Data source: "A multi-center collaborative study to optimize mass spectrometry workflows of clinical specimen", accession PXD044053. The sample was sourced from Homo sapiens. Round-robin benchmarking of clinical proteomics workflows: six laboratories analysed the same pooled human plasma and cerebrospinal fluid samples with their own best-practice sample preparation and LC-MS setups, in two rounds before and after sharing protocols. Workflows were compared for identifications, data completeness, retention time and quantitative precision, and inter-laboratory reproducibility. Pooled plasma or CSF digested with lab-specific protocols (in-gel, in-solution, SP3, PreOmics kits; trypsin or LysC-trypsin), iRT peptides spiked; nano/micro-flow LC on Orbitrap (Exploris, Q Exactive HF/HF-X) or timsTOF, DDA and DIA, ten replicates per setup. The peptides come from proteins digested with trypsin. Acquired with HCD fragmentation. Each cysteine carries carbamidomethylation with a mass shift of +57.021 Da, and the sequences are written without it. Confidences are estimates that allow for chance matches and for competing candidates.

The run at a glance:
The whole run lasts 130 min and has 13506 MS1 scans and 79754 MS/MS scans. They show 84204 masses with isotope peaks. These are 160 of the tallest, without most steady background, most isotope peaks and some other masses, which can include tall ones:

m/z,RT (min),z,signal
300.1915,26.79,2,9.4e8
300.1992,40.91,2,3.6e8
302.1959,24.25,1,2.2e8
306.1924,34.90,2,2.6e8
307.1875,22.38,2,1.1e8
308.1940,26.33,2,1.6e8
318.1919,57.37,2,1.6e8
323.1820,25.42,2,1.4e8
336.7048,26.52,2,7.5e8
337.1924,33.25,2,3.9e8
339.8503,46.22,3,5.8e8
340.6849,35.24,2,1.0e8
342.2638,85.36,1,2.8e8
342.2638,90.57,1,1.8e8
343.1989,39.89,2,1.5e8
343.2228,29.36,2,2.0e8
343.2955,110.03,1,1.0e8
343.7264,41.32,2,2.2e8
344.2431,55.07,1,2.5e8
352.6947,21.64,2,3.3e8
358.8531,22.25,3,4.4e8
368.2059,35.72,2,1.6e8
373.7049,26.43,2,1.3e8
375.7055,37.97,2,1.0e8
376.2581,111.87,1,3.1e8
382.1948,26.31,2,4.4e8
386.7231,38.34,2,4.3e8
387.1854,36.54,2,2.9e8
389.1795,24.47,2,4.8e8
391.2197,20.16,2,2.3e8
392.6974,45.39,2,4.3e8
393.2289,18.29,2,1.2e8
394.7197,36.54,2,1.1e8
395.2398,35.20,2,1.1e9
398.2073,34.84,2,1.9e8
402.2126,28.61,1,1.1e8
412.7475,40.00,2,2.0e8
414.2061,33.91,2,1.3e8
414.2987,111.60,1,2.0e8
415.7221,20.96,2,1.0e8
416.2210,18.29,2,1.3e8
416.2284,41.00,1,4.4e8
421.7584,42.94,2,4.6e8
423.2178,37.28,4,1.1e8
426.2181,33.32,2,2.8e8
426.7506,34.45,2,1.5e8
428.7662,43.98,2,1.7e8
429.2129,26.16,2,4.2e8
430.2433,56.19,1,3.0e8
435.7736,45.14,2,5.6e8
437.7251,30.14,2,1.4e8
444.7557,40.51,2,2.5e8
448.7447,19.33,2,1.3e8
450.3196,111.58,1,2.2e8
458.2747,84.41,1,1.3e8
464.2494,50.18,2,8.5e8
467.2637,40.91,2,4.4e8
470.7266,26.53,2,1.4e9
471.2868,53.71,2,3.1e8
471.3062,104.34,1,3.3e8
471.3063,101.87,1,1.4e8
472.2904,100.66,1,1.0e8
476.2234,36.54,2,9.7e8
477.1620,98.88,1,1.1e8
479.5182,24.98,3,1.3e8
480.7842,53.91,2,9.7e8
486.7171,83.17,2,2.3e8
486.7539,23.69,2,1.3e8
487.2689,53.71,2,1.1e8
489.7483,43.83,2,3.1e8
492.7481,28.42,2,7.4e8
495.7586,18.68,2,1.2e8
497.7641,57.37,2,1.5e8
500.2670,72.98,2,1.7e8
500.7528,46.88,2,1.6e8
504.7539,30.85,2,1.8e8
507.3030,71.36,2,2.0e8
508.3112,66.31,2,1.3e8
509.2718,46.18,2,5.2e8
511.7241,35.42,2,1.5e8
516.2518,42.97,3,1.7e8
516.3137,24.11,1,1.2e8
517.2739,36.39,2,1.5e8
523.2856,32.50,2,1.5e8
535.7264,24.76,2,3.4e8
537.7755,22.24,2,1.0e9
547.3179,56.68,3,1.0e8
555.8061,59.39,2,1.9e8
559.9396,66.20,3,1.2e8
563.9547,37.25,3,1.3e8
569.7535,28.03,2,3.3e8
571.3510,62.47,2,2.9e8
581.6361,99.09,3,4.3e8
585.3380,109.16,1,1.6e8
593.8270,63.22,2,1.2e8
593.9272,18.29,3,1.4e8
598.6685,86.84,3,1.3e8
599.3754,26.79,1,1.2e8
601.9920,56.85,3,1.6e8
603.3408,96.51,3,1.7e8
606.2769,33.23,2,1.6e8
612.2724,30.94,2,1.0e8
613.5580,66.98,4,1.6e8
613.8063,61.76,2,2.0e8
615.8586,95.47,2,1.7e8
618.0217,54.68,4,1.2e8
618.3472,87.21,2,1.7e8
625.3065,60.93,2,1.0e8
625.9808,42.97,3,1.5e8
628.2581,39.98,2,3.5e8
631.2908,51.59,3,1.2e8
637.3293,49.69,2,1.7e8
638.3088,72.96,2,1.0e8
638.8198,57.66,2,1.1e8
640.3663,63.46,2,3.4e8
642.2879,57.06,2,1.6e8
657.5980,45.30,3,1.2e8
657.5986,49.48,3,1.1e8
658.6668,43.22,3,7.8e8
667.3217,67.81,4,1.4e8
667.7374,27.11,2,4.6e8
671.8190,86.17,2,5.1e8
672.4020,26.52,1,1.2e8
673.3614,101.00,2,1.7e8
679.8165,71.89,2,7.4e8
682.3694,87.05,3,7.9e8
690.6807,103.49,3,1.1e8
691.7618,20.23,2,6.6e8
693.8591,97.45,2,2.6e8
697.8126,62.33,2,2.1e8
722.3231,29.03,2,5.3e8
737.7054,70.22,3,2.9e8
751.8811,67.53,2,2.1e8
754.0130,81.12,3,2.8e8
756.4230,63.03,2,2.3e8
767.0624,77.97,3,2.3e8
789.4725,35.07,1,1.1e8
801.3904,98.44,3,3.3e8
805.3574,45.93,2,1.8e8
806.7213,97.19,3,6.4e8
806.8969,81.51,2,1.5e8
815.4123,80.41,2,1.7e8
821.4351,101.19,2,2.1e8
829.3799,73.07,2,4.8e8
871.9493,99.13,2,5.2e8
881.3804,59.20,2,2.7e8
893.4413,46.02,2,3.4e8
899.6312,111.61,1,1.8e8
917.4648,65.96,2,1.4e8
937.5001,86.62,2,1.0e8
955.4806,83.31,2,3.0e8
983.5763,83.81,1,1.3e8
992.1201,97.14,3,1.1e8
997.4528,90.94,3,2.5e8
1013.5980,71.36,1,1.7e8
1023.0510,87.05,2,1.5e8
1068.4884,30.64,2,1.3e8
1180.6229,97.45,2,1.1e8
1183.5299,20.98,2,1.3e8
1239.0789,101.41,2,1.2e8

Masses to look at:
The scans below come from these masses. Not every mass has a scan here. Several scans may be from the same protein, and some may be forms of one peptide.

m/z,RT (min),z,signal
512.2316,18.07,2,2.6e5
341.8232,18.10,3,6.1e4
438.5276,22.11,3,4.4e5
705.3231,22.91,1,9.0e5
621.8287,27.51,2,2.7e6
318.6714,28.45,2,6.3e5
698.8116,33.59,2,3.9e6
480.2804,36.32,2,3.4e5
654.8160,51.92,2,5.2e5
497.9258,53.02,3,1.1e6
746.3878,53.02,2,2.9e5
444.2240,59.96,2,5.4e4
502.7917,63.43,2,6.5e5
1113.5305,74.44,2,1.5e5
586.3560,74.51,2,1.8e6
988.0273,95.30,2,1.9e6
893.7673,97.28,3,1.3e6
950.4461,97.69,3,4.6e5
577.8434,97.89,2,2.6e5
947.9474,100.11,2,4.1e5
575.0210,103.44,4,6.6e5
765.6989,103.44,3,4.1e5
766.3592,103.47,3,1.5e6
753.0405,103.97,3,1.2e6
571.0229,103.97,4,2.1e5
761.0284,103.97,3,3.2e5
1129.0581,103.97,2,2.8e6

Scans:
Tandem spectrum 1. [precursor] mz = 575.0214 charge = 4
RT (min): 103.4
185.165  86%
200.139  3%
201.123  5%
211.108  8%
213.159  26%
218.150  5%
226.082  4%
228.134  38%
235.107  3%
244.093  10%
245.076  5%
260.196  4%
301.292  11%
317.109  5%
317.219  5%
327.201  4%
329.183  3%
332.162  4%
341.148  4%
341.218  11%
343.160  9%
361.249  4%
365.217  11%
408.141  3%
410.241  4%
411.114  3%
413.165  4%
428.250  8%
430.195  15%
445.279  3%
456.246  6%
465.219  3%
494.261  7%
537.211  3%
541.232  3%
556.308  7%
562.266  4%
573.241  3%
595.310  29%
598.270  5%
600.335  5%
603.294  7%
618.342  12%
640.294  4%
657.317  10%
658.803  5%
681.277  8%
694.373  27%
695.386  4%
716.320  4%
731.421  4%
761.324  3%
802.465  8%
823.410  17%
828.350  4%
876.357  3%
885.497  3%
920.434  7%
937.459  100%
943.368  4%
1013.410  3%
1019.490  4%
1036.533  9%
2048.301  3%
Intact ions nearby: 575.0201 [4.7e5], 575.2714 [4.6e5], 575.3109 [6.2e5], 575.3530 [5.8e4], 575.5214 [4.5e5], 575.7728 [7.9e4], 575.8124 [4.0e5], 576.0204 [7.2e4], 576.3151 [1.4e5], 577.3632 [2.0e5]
Ranking:
1. VQLSNDFDEYIM(ox)AIEQTIK plus an aluminium ion in place of three protons (+23.958 Da), site not determined | 90%
Source protein: Complement C3 (C3, P01024)
Labelled peaks: y2 = 260.196 | y5 = 618.342 | y6 = 731.421 | y7 = 802.465 | b2 = 228.134 | b3 = 341.218 | b4 = 428.250 | b6 = 681.277 | b7 = 828.350 | b8 = 943.368 | y5-H2O = 600.335 | y8-CH4SO = 885.497 | b2-NH3 = 211.108 | b4-H2O = 410.241 | a2 = 200.139

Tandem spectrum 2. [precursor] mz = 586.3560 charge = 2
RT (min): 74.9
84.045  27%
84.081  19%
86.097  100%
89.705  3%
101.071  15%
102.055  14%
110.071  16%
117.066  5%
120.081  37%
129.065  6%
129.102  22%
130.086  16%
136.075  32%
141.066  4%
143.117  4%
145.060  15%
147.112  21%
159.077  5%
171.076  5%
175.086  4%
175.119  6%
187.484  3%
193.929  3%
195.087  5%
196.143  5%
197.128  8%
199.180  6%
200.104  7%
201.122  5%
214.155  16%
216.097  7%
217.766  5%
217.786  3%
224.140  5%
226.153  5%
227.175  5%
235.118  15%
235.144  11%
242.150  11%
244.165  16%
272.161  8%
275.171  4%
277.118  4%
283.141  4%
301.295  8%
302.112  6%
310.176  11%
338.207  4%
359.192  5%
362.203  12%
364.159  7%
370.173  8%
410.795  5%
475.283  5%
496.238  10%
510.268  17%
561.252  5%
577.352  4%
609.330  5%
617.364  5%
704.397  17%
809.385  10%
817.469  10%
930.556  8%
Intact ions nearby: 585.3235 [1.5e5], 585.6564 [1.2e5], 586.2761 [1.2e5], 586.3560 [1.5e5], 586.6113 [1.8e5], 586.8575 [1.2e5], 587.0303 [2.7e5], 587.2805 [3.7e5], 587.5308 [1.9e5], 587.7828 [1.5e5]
Ranking:
1. QLLLSAALSAGK | 99%
Source protein: Chitinase-3-like protein 1 (CHI3L1, P36222)
Labelled peaks: y1 = 147.112 | y3 = 275.171 | y4 = 362.203 | y5 = 475.283 | y7 = 617.364 | y8 = 704.397 | y9 = 817.469 | y10 = 930.556 | b2 = 242.150 | y1-H2O = 129.102 | y1-NH3 = 130.086 | b2-H2O = 224.140 | b3-NH3 = 338.207 | a1 = 101.071 | a2 = 214.155 | prec-H2O++ = 577.352 | int SAG = 216.097 | int LSA = 272.161 | imm Q-NH3 = 84.045 | imm K-NH3 = 84.081 | imm L/I = 86.097

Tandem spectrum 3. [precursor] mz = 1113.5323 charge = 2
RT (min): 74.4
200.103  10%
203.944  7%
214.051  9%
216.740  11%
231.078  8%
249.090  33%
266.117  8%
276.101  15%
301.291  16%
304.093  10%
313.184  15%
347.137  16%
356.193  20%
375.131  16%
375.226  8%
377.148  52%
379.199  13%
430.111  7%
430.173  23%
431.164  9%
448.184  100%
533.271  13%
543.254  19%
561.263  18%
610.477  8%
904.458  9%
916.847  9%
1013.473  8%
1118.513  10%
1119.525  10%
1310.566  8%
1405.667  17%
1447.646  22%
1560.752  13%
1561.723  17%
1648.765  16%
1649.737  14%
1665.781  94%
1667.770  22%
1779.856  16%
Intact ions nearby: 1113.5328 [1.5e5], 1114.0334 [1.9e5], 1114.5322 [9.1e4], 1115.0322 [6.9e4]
Ranking:
1. TM(ox)QALPYSTVGNSNNYLHLS | 90%
Source protein: Complement C3 (C3, P01024)
Labelled peaks: y3 = 356.193 | y10 = 1118.513 | y13 = 1405.667 | y15 = 1665.781 | b2 = 249.090 | b3 = 377.148 | b4 = 448.184 | b5 = 561.263 | y15-NH3 = 1648.765 | b2-H2O = 231.078 | b4-H2O = 430.173 | b5-H2O = 543.254 | a5 = 533.271 | int QA = 200.103 | int M(ox)Q = 276.101 | int QAL = 313.184 | int M(ox)QA = 347.137 | y10 M+1 = 1119.525

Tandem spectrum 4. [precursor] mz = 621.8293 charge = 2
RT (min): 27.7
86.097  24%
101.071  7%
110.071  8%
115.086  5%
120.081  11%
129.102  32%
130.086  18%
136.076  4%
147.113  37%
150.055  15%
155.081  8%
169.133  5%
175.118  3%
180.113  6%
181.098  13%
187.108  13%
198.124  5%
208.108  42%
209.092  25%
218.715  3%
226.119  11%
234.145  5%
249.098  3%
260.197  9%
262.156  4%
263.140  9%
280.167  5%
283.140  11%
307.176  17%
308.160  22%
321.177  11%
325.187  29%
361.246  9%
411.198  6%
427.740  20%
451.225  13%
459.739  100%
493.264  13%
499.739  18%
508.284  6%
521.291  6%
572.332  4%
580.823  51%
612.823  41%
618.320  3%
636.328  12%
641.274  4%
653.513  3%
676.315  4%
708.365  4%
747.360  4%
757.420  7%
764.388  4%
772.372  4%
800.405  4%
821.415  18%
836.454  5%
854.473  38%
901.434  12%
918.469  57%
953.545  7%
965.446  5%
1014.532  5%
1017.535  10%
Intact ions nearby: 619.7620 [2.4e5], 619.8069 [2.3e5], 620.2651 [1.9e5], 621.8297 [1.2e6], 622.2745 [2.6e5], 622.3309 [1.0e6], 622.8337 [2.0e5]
Ranking:
1. QPVPGQQM(ox)TLK | 99%
Source protein: Complement C3 (C3, P01024)
Labelled peaks: y1 = 147.113 | y2 = 260.197 | y3 = 361.246 | y4 = 508.284 | y5 = 636.328 | y6 = 764.388 | y7 = 821.415 | y8 = 918.469 | y8++ = 459.739 | y9 = 1017.535 | b2 = 226.119 | b3 = 325.187 | y1-H2O = 129.102 | y1-NH3 = 130.086 | y5-H2O = 618.320 | y6-NH3 = 747.360 | y7-CH4SO = 757.420 | y8-CH4SO = 854.473 | y8-NH3 = 901.434 | y8-CH4SO++ = 427.740 | y8-NH3++ = 451.225 | y9-CH4SO = 953.545 | b2-H2O = 208.108 | b2-NH3 = 209.092 | b3-H2O = 307.176 | b3-NH3 = 308.160 | b9-H2O = 965.446 | a1 = 101.071 | a2 = 198.124 | prec-H2O++ = 612.823 | int PG = 155.081 | int PGQ = 283.140 | int PGQQ = 411.198 | imm L/I = 86.097

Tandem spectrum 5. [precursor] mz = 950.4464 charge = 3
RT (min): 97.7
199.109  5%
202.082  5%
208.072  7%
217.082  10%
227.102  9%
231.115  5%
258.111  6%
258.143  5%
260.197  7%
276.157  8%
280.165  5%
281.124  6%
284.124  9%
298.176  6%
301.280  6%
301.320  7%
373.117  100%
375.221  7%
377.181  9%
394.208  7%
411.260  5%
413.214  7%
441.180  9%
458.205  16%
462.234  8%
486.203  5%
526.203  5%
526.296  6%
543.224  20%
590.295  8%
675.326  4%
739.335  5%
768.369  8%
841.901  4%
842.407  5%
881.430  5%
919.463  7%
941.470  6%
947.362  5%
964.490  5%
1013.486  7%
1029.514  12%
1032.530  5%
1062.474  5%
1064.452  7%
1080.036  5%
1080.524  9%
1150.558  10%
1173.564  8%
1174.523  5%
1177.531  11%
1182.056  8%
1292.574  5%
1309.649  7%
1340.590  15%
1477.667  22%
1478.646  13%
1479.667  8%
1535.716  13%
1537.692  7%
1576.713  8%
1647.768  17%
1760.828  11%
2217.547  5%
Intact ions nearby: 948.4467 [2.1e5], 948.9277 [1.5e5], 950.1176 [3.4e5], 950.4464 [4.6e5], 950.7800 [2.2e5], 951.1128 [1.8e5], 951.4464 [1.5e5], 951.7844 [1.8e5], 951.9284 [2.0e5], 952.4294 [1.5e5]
Ranking:
1. QNM(ox)IGMTPTVIAVHYLDETEQWEK | 90%
Source protein: Complement C3 (C3, P01024)
Labelled peaks: y2 = 276.157 | y3 = 462.234 | y4 = 590.295 | y8 = 1064.452 | y9 = 1177.531 | y10 = 1340.590 | y11 = 1477.667 | y11++ = 739.335 | y12 = 1576.713 | y13 = 1647.768 | y14 = 1760.828 | y17++ = 1029.514 | y18++ = 1080.036 | y2-H2O = 258.143 | b3-NH3 = 373.117 | b4-NH3 = 486.203 | b5-NH3 = 543.224 | int TP = 199.109 | int EQ = 258.111 | int PTV-H2O = 280.165 | int PTV = 298.176 | int PTVI = 411.260

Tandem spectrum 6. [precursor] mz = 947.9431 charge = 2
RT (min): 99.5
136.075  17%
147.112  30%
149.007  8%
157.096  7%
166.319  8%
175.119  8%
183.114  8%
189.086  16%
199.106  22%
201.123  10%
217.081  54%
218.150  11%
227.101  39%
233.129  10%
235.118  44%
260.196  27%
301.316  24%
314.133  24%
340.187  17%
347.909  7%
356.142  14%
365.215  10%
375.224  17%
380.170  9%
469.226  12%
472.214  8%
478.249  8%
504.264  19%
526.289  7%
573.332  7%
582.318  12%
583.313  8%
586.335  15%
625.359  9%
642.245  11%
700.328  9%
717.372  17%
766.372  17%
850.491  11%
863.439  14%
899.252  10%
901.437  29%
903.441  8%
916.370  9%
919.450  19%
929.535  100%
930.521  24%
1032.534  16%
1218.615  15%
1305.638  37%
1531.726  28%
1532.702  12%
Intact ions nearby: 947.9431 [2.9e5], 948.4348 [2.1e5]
Ranking:
1. SEFPESWLW(ox)NVEDLK | 75%
Source protein: Complement C3 (C3, P01024), if the peptide is right
Labelled peaks: y1 = 147.112 | y2 = 260.196 | y3 = 375.224 | y4 = 504.264 | y6 = 717.372 | y7 = 919.450 | y8 = 1032.534 | y9 = 1218.615 | y10 = 1305.638 | y12 = 1531.726 | y12++ = 766.372 | b2 = 217.081 | y7-H2O = 901.437 | a2 = 189.086 | int PES = 314.133

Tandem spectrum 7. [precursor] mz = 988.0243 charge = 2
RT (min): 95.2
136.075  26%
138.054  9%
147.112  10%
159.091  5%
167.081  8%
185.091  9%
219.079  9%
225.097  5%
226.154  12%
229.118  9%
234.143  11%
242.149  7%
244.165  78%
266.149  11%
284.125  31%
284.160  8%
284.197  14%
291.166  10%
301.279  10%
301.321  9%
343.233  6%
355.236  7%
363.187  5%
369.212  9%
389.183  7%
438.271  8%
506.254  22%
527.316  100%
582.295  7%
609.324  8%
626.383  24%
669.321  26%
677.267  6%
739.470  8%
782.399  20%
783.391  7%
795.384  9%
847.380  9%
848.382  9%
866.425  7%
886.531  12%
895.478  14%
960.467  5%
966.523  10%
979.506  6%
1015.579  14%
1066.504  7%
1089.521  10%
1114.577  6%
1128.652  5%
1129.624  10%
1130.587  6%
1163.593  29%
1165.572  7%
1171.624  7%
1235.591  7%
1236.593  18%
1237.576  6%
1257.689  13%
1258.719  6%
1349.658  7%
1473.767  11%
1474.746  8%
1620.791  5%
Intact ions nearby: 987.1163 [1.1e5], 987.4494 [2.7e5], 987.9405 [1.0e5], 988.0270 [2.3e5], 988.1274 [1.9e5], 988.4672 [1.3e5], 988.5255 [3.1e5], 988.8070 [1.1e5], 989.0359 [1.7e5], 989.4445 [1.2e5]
Ranking:
1. LGIAM(ox)SEEIEFIVPSVPK | 99%
Source protein: Neural cell adhesion molecule L1-like protein (CHL1, O00533)
Labelled peaks: y1 = 147.112 | y2 = 244.165 | y3 = 343.233 | y5 = 527.316 | y6 = 626.383 | y7 = 739.470 | y8 = 886.531 | y9 = 1015.579 | y10 = 1128.652 | y11 = 1257.689 | y13 = 1473.767 | y14 = 1620.791 | b3 = 284.197 | b4 = 355.236 | b8 = 847.380 | b9 = 960.467 | b10 = 1089.521 | b11 = 1236.593 | b12 = 1349.658 | y2-H2O = 226.154 | b5-CH4SO = 438.271 | prec-NH3++ = 979.506 | int PS-H2O = 167.081 | int PS = 185.091 | int AM(ox) = 219.079 | int GIA = 242.149 | int VPS-H2O = 266.149 | int VPS = 284.160 | int GIAM(ox) = 389.183 | b8 M+1 = 848.382

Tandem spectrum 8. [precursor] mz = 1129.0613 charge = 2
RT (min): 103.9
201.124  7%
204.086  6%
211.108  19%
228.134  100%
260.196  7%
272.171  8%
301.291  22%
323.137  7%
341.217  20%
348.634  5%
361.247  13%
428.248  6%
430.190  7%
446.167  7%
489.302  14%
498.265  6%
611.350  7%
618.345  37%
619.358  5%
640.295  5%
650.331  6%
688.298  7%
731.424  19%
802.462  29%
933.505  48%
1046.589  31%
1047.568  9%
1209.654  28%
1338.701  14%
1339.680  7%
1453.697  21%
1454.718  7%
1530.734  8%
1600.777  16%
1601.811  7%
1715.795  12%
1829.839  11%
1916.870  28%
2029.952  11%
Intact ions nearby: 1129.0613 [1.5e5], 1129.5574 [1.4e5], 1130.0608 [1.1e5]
Against scan 1, the neutral mass is about 39.95 Da lighter. Shared peaks include that scan's b2, b3, b4, y2, y5, y6 and y7.
Ranking:
1. VQLSNDFDEYIMAIEQTIK | 99%
Source protein: Complement C3 (C3, P01024)
Labelled peaks: y2 = 260.196 | y3 = 361.247 | y4 = 489.302 | y5 = 618.345 | y6 = 731.424 | y7 = 802.462 | y8 = 933.505 | y9 = 1046.589 | y10 = 1209.654 | y11 = 1338.701 | y12 = 1453.697 | y13 = 1600.777 | y14 = 1715.795 | y15 = 1829.839 | y16 = 1916.870 | y17 = 2029.952 | b2 = 228.134 | b3 = 341.217 | b4 = 428.248 | b2-NH3 = 211.108 | b6-NH3 = 640.295 | int LS = 201.124 | int LSND = 430.190

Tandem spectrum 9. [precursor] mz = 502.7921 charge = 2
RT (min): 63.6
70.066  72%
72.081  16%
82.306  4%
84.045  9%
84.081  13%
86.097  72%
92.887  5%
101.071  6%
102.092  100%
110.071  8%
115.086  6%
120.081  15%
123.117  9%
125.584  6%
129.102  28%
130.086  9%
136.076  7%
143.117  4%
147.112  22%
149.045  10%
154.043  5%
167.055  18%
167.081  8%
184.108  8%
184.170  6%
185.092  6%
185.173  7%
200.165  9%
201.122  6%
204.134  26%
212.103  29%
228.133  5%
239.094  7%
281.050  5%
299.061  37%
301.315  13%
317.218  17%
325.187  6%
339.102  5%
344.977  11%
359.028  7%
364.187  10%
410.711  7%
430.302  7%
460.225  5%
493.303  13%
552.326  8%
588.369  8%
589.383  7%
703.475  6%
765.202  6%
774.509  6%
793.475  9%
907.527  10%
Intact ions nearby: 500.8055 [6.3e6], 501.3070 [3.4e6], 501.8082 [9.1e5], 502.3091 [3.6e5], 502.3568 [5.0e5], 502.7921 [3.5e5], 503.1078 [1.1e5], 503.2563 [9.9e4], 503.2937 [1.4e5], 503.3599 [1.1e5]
Ranking:
1. PNLSYIIGK | 99%
Source protein: Complement C3 (C3, P01024)
Labelled peaks: y1 = 147.112 | y2 = 204.134 | y3 = 317.218 | y4 = 430.302 | y7 = 793.475 | y8 = 907.527 | b2 = 212.103 | b3 = 325.187 | y1-H2O = 129.102 | y1-NH3 = 130.086 | a2 = 184.108 | int LSY = 364.187 | imm P = 70.066 | imm K-NH3 = 84.081 | imm L/I = 86.097 | imm Y = 136.076

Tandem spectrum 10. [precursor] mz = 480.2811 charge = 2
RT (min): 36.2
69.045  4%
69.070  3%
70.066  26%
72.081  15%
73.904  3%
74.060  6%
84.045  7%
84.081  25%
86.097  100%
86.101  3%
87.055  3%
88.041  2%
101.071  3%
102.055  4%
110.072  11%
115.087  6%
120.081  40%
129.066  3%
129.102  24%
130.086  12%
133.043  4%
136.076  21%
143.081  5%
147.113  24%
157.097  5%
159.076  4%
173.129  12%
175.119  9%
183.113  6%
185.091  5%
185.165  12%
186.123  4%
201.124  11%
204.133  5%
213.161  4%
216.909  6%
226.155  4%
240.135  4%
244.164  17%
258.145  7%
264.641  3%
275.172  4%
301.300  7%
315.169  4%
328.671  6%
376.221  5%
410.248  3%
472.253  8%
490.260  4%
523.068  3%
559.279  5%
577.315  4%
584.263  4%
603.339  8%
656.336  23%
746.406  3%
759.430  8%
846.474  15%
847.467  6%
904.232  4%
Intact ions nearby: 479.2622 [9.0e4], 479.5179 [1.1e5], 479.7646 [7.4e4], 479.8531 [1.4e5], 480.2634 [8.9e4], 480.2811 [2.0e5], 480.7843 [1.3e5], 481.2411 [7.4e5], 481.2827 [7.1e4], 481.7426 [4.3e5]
Ranking:
1. ISGVNLTQK | 98%
Source protein: Neural cell adhesion molecule L1-like protein (CHL1, O00533)
Labelled peaks: y1 = 147.113 | y2 = 275.172 | y3 = 376.221 | y5 = 603.339 | y7 = 759.430 | y8 = 846.474 | b2 = 201.124 | b3 = 258.145 | y1-H2O = 129.102 | y1-NH3 = 130.086 | b2-H2O = 183.113 | b3-H2O = 240.135 | a2 = 173.129 | imm V = 72.081 | imm T = 74.060 | imm Q-NH3 = 84.045 | imm K-NH3 = 84.081 | imm L/I = 86.097 | imm N = 87.055 | imm Q = 101.071

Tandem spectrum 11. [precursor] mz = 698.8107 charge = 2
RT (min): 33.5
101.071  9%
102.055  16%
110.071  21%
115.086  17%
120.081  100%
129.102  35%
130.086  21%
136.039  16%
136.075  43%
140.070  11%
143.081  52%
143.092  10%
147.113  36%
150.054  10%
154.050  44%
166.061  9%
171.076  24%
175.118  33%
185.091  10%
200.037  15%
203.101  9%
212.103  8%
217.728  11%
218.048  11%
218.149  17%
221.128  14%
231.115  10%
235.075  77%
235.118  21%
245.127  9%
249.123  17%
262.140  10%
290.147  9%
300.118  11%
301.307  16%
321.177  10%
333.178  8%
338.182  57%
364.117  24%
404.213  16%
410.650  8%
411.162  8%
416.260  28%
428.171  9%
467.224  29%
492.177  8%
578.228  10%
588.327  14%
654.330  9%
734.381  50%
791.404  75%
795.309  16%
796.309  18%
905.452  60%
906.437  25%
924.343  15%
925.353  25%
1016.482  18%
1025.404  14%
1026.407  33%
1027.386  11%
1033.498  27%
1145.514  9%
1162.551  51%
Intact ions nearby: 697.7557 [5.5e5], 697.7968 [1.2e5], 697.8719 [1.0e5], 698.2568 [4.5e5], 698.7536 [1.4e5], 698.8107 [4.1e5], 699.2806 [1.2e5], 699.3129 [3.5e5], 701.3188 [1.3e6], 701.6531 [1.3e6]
Ranking:
1. SM(ox)EQNGPGLEYR | 99%
Source protein: Neural cell adhesion molecule L1-like protein (CHL1, O00533)
Labelled peaks: y1 = 175.118 | y2 = 338.182 | y3 = 467.224 | y6 = 734.381 | y7 = 791.404 | y8 = 905.452 | y9 = 1033.498 | y10 = 1162.551 | b2 = 235.075 | b3 = 364.117 | b4 = 492.177 | y9-NH3 = 1016.482 | y10-NH3 = 1145.514 | b2-CH4SO = 171.076 | b3-CH4SO = 300.118 | int GPG = 212.103 | imm Q = 101.071 | imm E = 102.055 | imm Y = 136.075

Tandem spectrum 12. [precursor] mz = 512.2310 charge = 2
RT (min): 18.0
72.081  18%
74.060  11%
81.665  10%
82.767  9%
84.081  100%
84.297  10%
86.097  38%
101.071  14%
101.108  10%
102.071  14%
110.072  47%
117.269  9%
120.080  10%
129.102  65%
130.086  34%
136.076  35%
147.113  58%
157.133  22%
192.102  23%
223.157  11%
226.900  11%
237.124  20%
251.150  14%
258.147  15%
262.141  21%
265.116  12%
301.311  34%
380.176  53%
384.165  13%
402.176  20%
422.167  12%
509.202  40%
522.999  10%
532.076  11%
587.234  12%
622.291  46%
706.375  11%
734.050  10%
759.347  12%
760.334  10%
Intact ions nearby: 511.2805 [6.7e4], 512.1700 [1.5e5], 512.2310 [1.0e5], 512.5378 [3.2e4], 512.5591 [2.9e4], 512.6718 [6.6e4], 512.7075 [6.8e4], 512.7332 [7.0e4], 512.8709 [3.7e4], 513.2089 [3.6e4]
Ranking:
1. YTHLSCDK | 99%
Source protein: Complement factor I (CFI, P05156)
Labelled peaks: y1 = 147.113 | y2 = 262.141 | y3 = 422.167 | y4 = 509.202 | y5 = 622.291 | y6 = 759.347 | y6++ = 380.176 | b2 = 265.116 | b3 = 402.176 | y1-H2O = 129.102 | y1-NH3 = 130.086 | b3-H2O = 384.165 | a2 = 237.124 | int HL-CO = 223.157 | int HL = 251.150 | imm T = 74.060 | imm K-NH3 = 84.081 | imm L/I = 86.097 | imm K = 101.108 | imm H = 110.072 | imm Y = 136.076

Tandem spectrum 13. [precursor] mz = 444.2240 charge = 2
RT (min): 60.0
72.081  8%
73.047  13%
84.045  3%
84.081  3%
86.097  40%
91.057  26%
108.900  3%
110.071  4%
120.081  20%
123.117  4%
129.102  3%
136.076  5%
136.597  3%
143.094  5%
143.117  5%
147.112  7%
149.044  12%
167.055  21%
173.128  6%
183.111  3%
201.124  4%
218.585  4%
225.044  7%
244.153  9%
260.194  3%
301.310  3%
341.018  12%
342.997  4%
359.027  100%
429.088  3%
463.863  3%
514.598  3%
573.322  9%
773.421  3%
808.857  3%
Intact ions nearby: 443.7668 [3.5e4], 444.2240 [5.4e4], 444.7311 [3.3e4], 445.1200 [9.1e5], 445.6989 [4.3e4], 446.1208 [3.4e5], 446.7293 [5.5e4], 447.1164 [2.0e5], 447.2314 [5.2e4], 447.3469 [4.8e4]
Ranking: none found

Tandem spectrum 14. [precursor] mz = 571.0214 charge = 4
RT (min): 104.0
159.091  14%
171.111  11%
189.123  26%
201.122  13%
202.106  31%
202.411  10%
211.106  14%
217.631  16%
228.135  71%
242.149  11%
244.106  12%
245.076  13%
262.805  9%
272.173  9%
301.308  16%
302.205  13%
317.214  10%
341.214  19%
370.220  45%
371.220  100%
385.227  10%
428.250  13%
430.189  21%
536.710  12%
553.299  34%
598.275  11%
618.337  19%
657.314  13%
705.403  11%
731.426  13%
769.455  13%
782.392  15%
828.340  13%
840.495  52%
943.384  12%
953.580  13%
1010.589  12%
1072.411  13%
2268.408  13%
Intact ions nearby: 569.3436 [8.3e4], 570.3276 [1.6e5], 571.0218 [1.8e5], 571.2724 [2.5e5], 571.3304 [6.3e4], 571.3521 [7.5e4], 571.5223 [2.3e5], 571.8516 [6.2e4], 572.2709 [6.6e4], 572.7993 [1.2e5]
Ranking:
1. VQLSNDFDEYIMAIEQTIK plus an aluminium ion in place of three protons (+23.958 Da), site not determined | 40%
Source protein: Complement C3 (C3, P01024), if the peptide is right
Labelled peaks: y5 = 618.337 | y6 = 731.426 | b2 = 228.135 | b3 = 341.214 | b4 = 428.250 | b7 = 828.340 | b8 = 943.384 | b9 = 1072.411 | b2-NH3 = 211.106

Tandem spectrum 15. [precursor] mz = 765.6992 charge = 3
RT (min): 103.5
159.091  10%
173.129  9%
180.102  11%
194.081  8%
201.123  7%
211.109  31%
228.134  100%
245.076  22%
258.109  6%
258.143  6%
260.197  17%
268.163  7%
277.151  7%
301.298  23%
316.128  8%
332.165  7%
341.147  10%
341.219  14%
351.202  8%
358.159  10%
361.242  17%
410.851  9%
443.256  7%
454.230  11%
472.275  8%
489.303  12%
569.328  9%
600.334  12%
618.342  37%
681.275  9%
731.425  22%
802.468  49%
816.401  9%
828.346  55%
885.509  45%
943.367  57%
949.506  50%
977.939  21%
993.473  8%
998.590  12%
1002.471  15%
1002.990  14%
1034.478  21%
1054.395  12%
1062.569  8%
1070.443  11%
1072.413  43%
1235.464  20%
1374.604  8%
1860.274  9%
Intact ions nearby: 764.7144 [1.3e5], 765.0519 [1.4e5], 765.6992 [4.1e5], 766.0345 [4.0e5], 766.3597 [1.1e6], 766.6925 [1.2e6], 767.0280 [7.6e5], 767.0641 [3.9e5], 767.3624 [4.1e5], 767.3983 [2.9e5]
Compared with scan 1, this peptide measures about 1.98 Da lighter. Shared peaks include that scan's b2, b3, y2, y5, y6 and y7.
Ranking:
1. VQLSNDFDEYIM(ox)AIEQTIK + a sodium ion in place of a proton (+21.982 Da) (site open) | 90%
Source protein: Complement C3 (C3, P01024)
Labelled peaks: y2 = 260.197 | y3 = 361.242 | y4 = 489.303 | y5 = 618.342 | y6 = 731.425 | y7 = 802.468 | y8 = 949.506 | y9 = 1062.569 | y16++ = 977.939 | y17++ = 1034.478 | b2 = 228.134 | b3 = 341.219 | b9 = 1070.443 | y4-NH3 = 472.275 | y5-H2O = 600.334 | y8-CH4SO = 885.509 | y9-CH4SO = 998.590 | b2-NH3 = 211.109 | int LS-CO = 173.129 | int LS = 201.123 | int DE = 245.076 | int EQ = 258.109 | int IM(ox)A = 332.165

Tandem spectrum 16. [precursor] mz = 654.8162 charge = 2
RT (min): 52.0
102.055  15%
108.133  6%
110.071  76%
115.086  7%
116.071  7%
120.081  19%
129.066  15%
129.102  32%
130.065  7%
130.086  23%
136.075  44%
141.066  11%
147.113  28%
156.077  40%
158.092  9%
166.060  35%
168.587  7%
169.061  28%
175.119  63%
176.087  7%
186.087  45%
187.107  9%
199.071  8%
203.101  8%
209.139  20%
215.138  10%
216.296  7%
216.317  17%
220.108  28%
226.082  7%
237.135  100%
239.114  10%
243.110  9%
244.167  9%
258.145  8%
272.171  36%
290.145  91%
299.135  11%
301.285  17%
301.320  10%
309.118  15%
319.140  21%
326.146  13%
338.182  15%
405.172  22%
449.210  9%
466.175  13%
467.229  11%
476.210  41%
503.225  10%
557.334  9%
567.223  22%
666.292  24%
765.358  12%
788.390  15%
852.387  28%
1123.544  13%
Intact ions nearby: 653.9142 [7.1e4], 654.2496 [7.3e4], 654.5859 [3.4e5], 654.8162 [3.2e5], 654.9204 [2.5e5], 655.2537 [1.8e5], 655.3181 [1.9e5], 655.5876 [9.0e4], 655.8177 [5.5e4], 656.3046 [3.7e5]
Ranking:
1. GQGTLSVVTM(ox)YH | 99%
Source protein: Complement C3 (C3, P01024)
Labelled peaks: y1 = 156.077 | y2 = 319.140 | y3 = 466.175 | y4 = 567.223 | y5 = 666.292 | y6 = 765.358 | y7 = 852.387 | y10 = 1123.544 | b2 = 186.087 | b3 = 243.110 | y4-CH4SO = 503.225 | y7-CH4SO = 788.390 | b2-NH3 = 169.061 | b3-NH3 = 226.082 | b4-H2O = 326.146 | a2 = 158.092 | imm H = 110.071 | imm Y = 136.075

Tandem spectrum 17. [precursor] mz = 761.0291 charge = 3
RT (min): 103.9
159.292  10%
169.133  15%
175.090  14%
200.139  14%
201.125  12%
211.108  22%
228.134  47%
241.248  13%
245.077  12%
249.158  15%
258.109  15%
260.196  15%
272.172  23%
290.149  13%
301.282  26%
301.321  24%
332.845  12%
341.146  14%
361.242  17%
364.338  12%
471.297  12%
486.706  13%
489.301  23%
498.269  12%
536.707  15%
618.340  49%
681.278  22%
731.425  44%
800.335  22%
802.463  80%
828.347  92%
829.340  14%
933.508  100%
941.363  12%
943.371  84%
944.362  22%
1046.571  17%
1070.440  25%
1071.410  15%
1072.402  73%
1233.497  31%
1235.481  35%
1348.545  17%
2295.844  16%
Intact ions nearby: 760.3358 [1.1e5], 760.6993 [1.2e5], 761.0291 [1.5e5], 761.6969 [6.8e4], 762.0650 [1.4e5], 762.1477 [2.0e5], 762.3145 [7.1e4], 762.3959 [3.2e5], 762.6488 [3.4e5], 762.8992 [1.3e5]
Against scan 1, the neutral mass is about 15.99 Da lighter. Shared peaks include that scan's b2, b6, b7, b8, y2, y5, y6 and y7.
Ranking:
1. VQLSNDFDEYIMAIEQTIK plus an aluminium ion in place of three protons (+23.958 Da), site not determined | 90%
Source protein: Complement C3 (C3, P01024)
Labelled peaks: y2 = 260.196 | y3 = 361.242 | y4 = 489.301 | y5 = 618.340 | y6 = 731.425 | y7 = 802.463 | y8 = 933.508 | y9 = 1046.571 | b2 = 228.134 | b6 = 681.278 | b7 = 828.347 | b8 = 943.371 | b9 = 1072.402 | b10 = 1235.481 | b11 = 1348.545 | y4-H2O = 471.297 | b2-NH3 = 211.108 | a2 = 200.139 | int DE = 245.077 | int EQ = 258.109

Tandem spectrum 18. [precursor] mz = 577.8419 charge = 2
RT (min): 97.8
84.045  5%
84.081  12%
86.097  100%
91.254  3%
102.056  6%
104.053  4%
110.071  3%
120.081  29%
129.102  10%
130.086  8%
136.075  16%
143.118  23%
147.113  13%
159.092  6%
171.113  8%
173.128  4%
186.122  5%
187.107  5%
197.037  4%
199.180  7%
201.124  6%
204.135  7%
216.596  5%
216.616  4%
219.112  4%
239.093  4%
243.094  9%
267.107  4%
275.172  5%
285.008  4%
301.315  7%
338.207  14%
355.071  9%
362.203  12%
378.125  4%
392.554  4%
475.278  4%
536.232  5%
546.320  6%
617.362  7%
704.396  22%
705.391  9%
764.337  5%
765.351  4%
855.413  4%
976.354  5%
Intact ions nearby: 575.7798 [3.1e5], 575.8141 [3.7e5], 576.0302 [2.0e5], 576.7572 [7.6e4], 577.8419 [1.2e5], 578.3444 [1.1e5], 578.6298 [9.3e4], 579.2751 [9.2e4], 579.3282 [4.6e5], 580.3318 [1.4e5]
Relative to scan 2, this peptide measures about 17.03 Da lighter. The peaks in common include that scan's y1, y3, y4, y7 and y8.
Ranking:
1. (pyro)-QLLLSAALSAGK | 99%
Source protein: Chitinase-3-like protein 1 (CHI3L1, P36222)
Labelled peaks: y1 = 147.113 | y2 = 204.135 | y3 = 275.172 | y4 = 362.203 | y6 = 546.320 | y7 = 617.362 | y8 = 704.396 | b3 = 338.207 | y1-H2O = 129.102 | y1-NH3 = 130.086 | y2-H2O = 186.122 | y2-NH3 = 187.107 | a1 = 84.045 | int LS-CO = 173.128 | int LS = 201.124 | imm K-NH3 = 84.081 | imm L/I = 86.097

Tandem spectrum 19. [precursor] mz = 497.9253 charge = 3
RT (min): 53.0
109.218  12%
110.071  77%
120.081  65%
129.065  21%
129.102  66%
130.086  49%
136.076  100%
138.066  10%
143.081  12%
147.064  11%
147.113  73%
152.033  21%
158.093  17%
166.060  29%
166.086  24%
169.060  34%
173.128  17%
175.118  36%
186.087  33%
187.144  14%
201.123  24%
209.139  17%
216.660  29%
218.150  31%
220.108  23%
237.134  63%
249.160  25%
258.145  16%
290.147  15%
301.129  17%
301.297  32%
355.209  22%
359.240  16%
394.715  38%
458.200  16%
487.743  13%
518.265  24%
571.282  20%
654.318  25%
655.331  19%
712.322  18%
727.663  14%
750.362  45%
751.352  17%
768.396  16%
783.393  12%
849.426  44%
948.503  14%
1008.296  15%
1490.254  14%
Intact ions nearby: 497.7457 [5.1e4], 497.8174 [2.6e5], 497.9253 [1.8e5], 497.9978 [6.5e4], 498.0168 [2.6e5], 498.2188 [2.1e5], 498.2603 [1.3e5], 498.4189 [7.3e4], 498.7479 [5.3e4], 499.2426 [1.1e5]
Relative to scan 16, the neutral mass is about 183.14 Da heavier. Shared peaks include that scan's b2. Shifted by that mass: scan 16's y4 to 750.362 (y6 here), y5 to 849.426 (y7 here), y6 to 948.503 (y8 here).
Ranking:
1. GQGTLSVVTMYHAK | 99%
Source protein: Complement C3 (C3, P01024)
Labelled peaks: y1 = 147.113 | y2 = 218.150 | y3 = 355.209 | y4 = 518.265 | y6 = 750.362 | y7 = 849.426 | y8 = 948.503 | b2 = 186.087 | y1-H2O = 129.102 | y1-NH3 = 130.086 | y2-NH3 = 201.123 | b2-NH3 = 169.060 | a2 = 158.093 | int YH = 301.129 | imm H = 110.071 | imm Y = 136.076

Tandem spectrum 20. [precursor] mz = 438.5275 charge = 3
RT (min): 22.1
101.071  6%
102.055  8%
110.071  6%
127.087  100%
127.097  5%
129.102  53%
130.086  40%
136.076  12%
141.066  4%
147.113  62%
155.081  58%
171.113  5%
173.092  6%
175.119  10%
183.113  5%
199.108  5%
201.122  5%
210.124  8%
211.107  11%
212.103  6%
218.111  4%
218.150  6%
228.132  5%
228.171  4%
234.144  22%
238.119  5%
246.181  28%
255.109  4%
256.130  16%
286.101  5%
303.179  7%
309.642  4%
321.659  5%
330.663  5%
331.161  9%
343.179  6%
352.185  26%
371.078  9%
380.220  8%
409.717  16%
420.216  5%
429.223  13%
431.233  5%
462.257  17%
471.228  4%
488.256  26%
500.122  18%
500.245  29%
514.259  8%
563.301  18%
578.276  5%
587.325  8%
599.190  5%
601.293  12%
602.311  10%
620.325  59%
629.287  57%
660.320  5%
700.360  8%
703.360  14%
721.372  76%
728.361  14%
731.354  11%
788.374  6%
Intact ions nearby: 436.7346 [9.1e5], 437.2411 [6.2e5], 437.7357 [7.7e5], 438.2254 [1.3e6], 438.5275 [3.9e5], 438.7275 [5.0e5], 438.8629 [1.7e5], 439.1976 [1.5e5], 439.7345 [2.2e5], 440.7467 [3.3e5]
Ranking:
1. SGSDEVQVGQQR with an aluminium ion in place of three protons (+23.958 Da) (unlocalised) | 40%
Source protein: Complement C3 (C3, P01024), if the peptide is right
Labelled peaks: y1 = 175.119 | y2 = 303.179 | y3 = 431.233 | y4 = 488.256 | y5 = 587.325 | b4 = 371.078 | b5 = 500.122 | b6 = 599.190 | y4-NH3 = 471.228 | imm Q = 101.071 | imm E = 102.055

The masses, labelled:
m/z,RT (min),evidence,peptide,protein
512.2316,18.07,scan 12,YTHLSCDK,CFI
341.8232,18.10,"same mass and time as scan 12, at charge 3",YTHLSCDK,CFI
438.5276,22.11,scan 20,SGSDEVQVGQQR with an aluminium ion in place of three protons (+23.958 Da) (unlocalised) (only a guess),"C3, if the peptide is right"
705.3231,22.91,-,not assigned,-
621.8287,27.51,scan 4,QPVPGQQM(ox)TLK,C3
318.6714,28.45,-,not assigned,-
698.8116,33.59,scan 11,SM(ox)EQNGPGLEYR,CHL1
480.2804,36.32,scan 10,ISGVNLTQK,CHL1
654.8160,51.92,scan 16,GQGTLSVVTM(ox)YH,C3
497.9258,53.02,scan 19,GQGTLSVVTMYHAK,C3
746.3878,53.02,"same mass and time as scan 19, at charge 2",GQGTLSVVTMYHAK,C3
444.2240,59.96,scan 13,not assigned,-
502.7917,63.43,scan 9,PNLSYIIGK,C3
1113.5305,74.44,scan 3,TM(ox)QALPYSTVGNSNNYLHLS,C3
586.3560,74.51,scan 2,QLLLSAALSAGK,CHI3L1
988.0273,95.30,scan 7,LGIAM(ox)SEEIEFIVPSVPK,CHL1
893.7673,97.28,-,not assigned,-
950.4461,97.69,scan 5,QNM(ox)IGMTPTVIAVHYLDETEQWEK,C3
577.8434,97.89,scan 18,(pyro)-QLLLSAALSAGK,CHI3L1
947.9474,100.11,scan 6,SEFPESWLW(ox)NVEDLK (uncertain),"C3, if the peptide is right"
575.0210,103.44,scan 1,"VQLSNDFDEYIM(ox)AIEQTIK and an aluminium ion in place of three protons (+23.958 Da), position not fixed by the fragments",C3
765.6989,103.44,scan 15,"VQLSNDFDEYIM(ox)AIEQTIK plus a sodium ion in place of a proton (+21.982 Da), site not determined",C3
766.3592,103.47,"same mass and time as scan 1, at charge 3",VQLSNDFDEYIM(ox)AIEQTIK + an aluminium ion in place of three protons (+23.958 Da) (site open),C3
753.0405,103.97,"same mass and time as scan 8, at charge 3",VQLSNDFDEYIMAIEQTIK,C3
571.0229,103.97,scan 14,"VQLSNDFDEYIMAIEQTIK plus an aluminium ion in place of three protons (+23.958 Da), site not determined (only a guess)","C3, if the peptide is right"
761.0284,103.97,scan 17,"VQLSNDFDEYIMAIEQTIK and an aluminium ion in place of three protons (+23.958 Da), position not fixed by the fragments",C3
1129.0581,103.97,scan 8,VQLSNDFDEYIMAIEQTIK,C3

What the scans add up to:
- Scans 1, 3, 4, 5, 8, 9, 15, 16, 17 and 19: 7 peptides of Complement C3 (C3, P01024). These scans cover residues 440-459, 574-584, 1013-1036, 1338-1351, 1552-1570 and 1616-1624 of its 1663 residues. Scans 6, 14 and 20 may belong here too.
- Scans 7, 10 and 11: 3 peptides of Neural cell adhesion molecule L1-like protein (CHL1, O00533). These scans cover residues 115-132, 737-748 and 1022-1030 of its 1208 residues.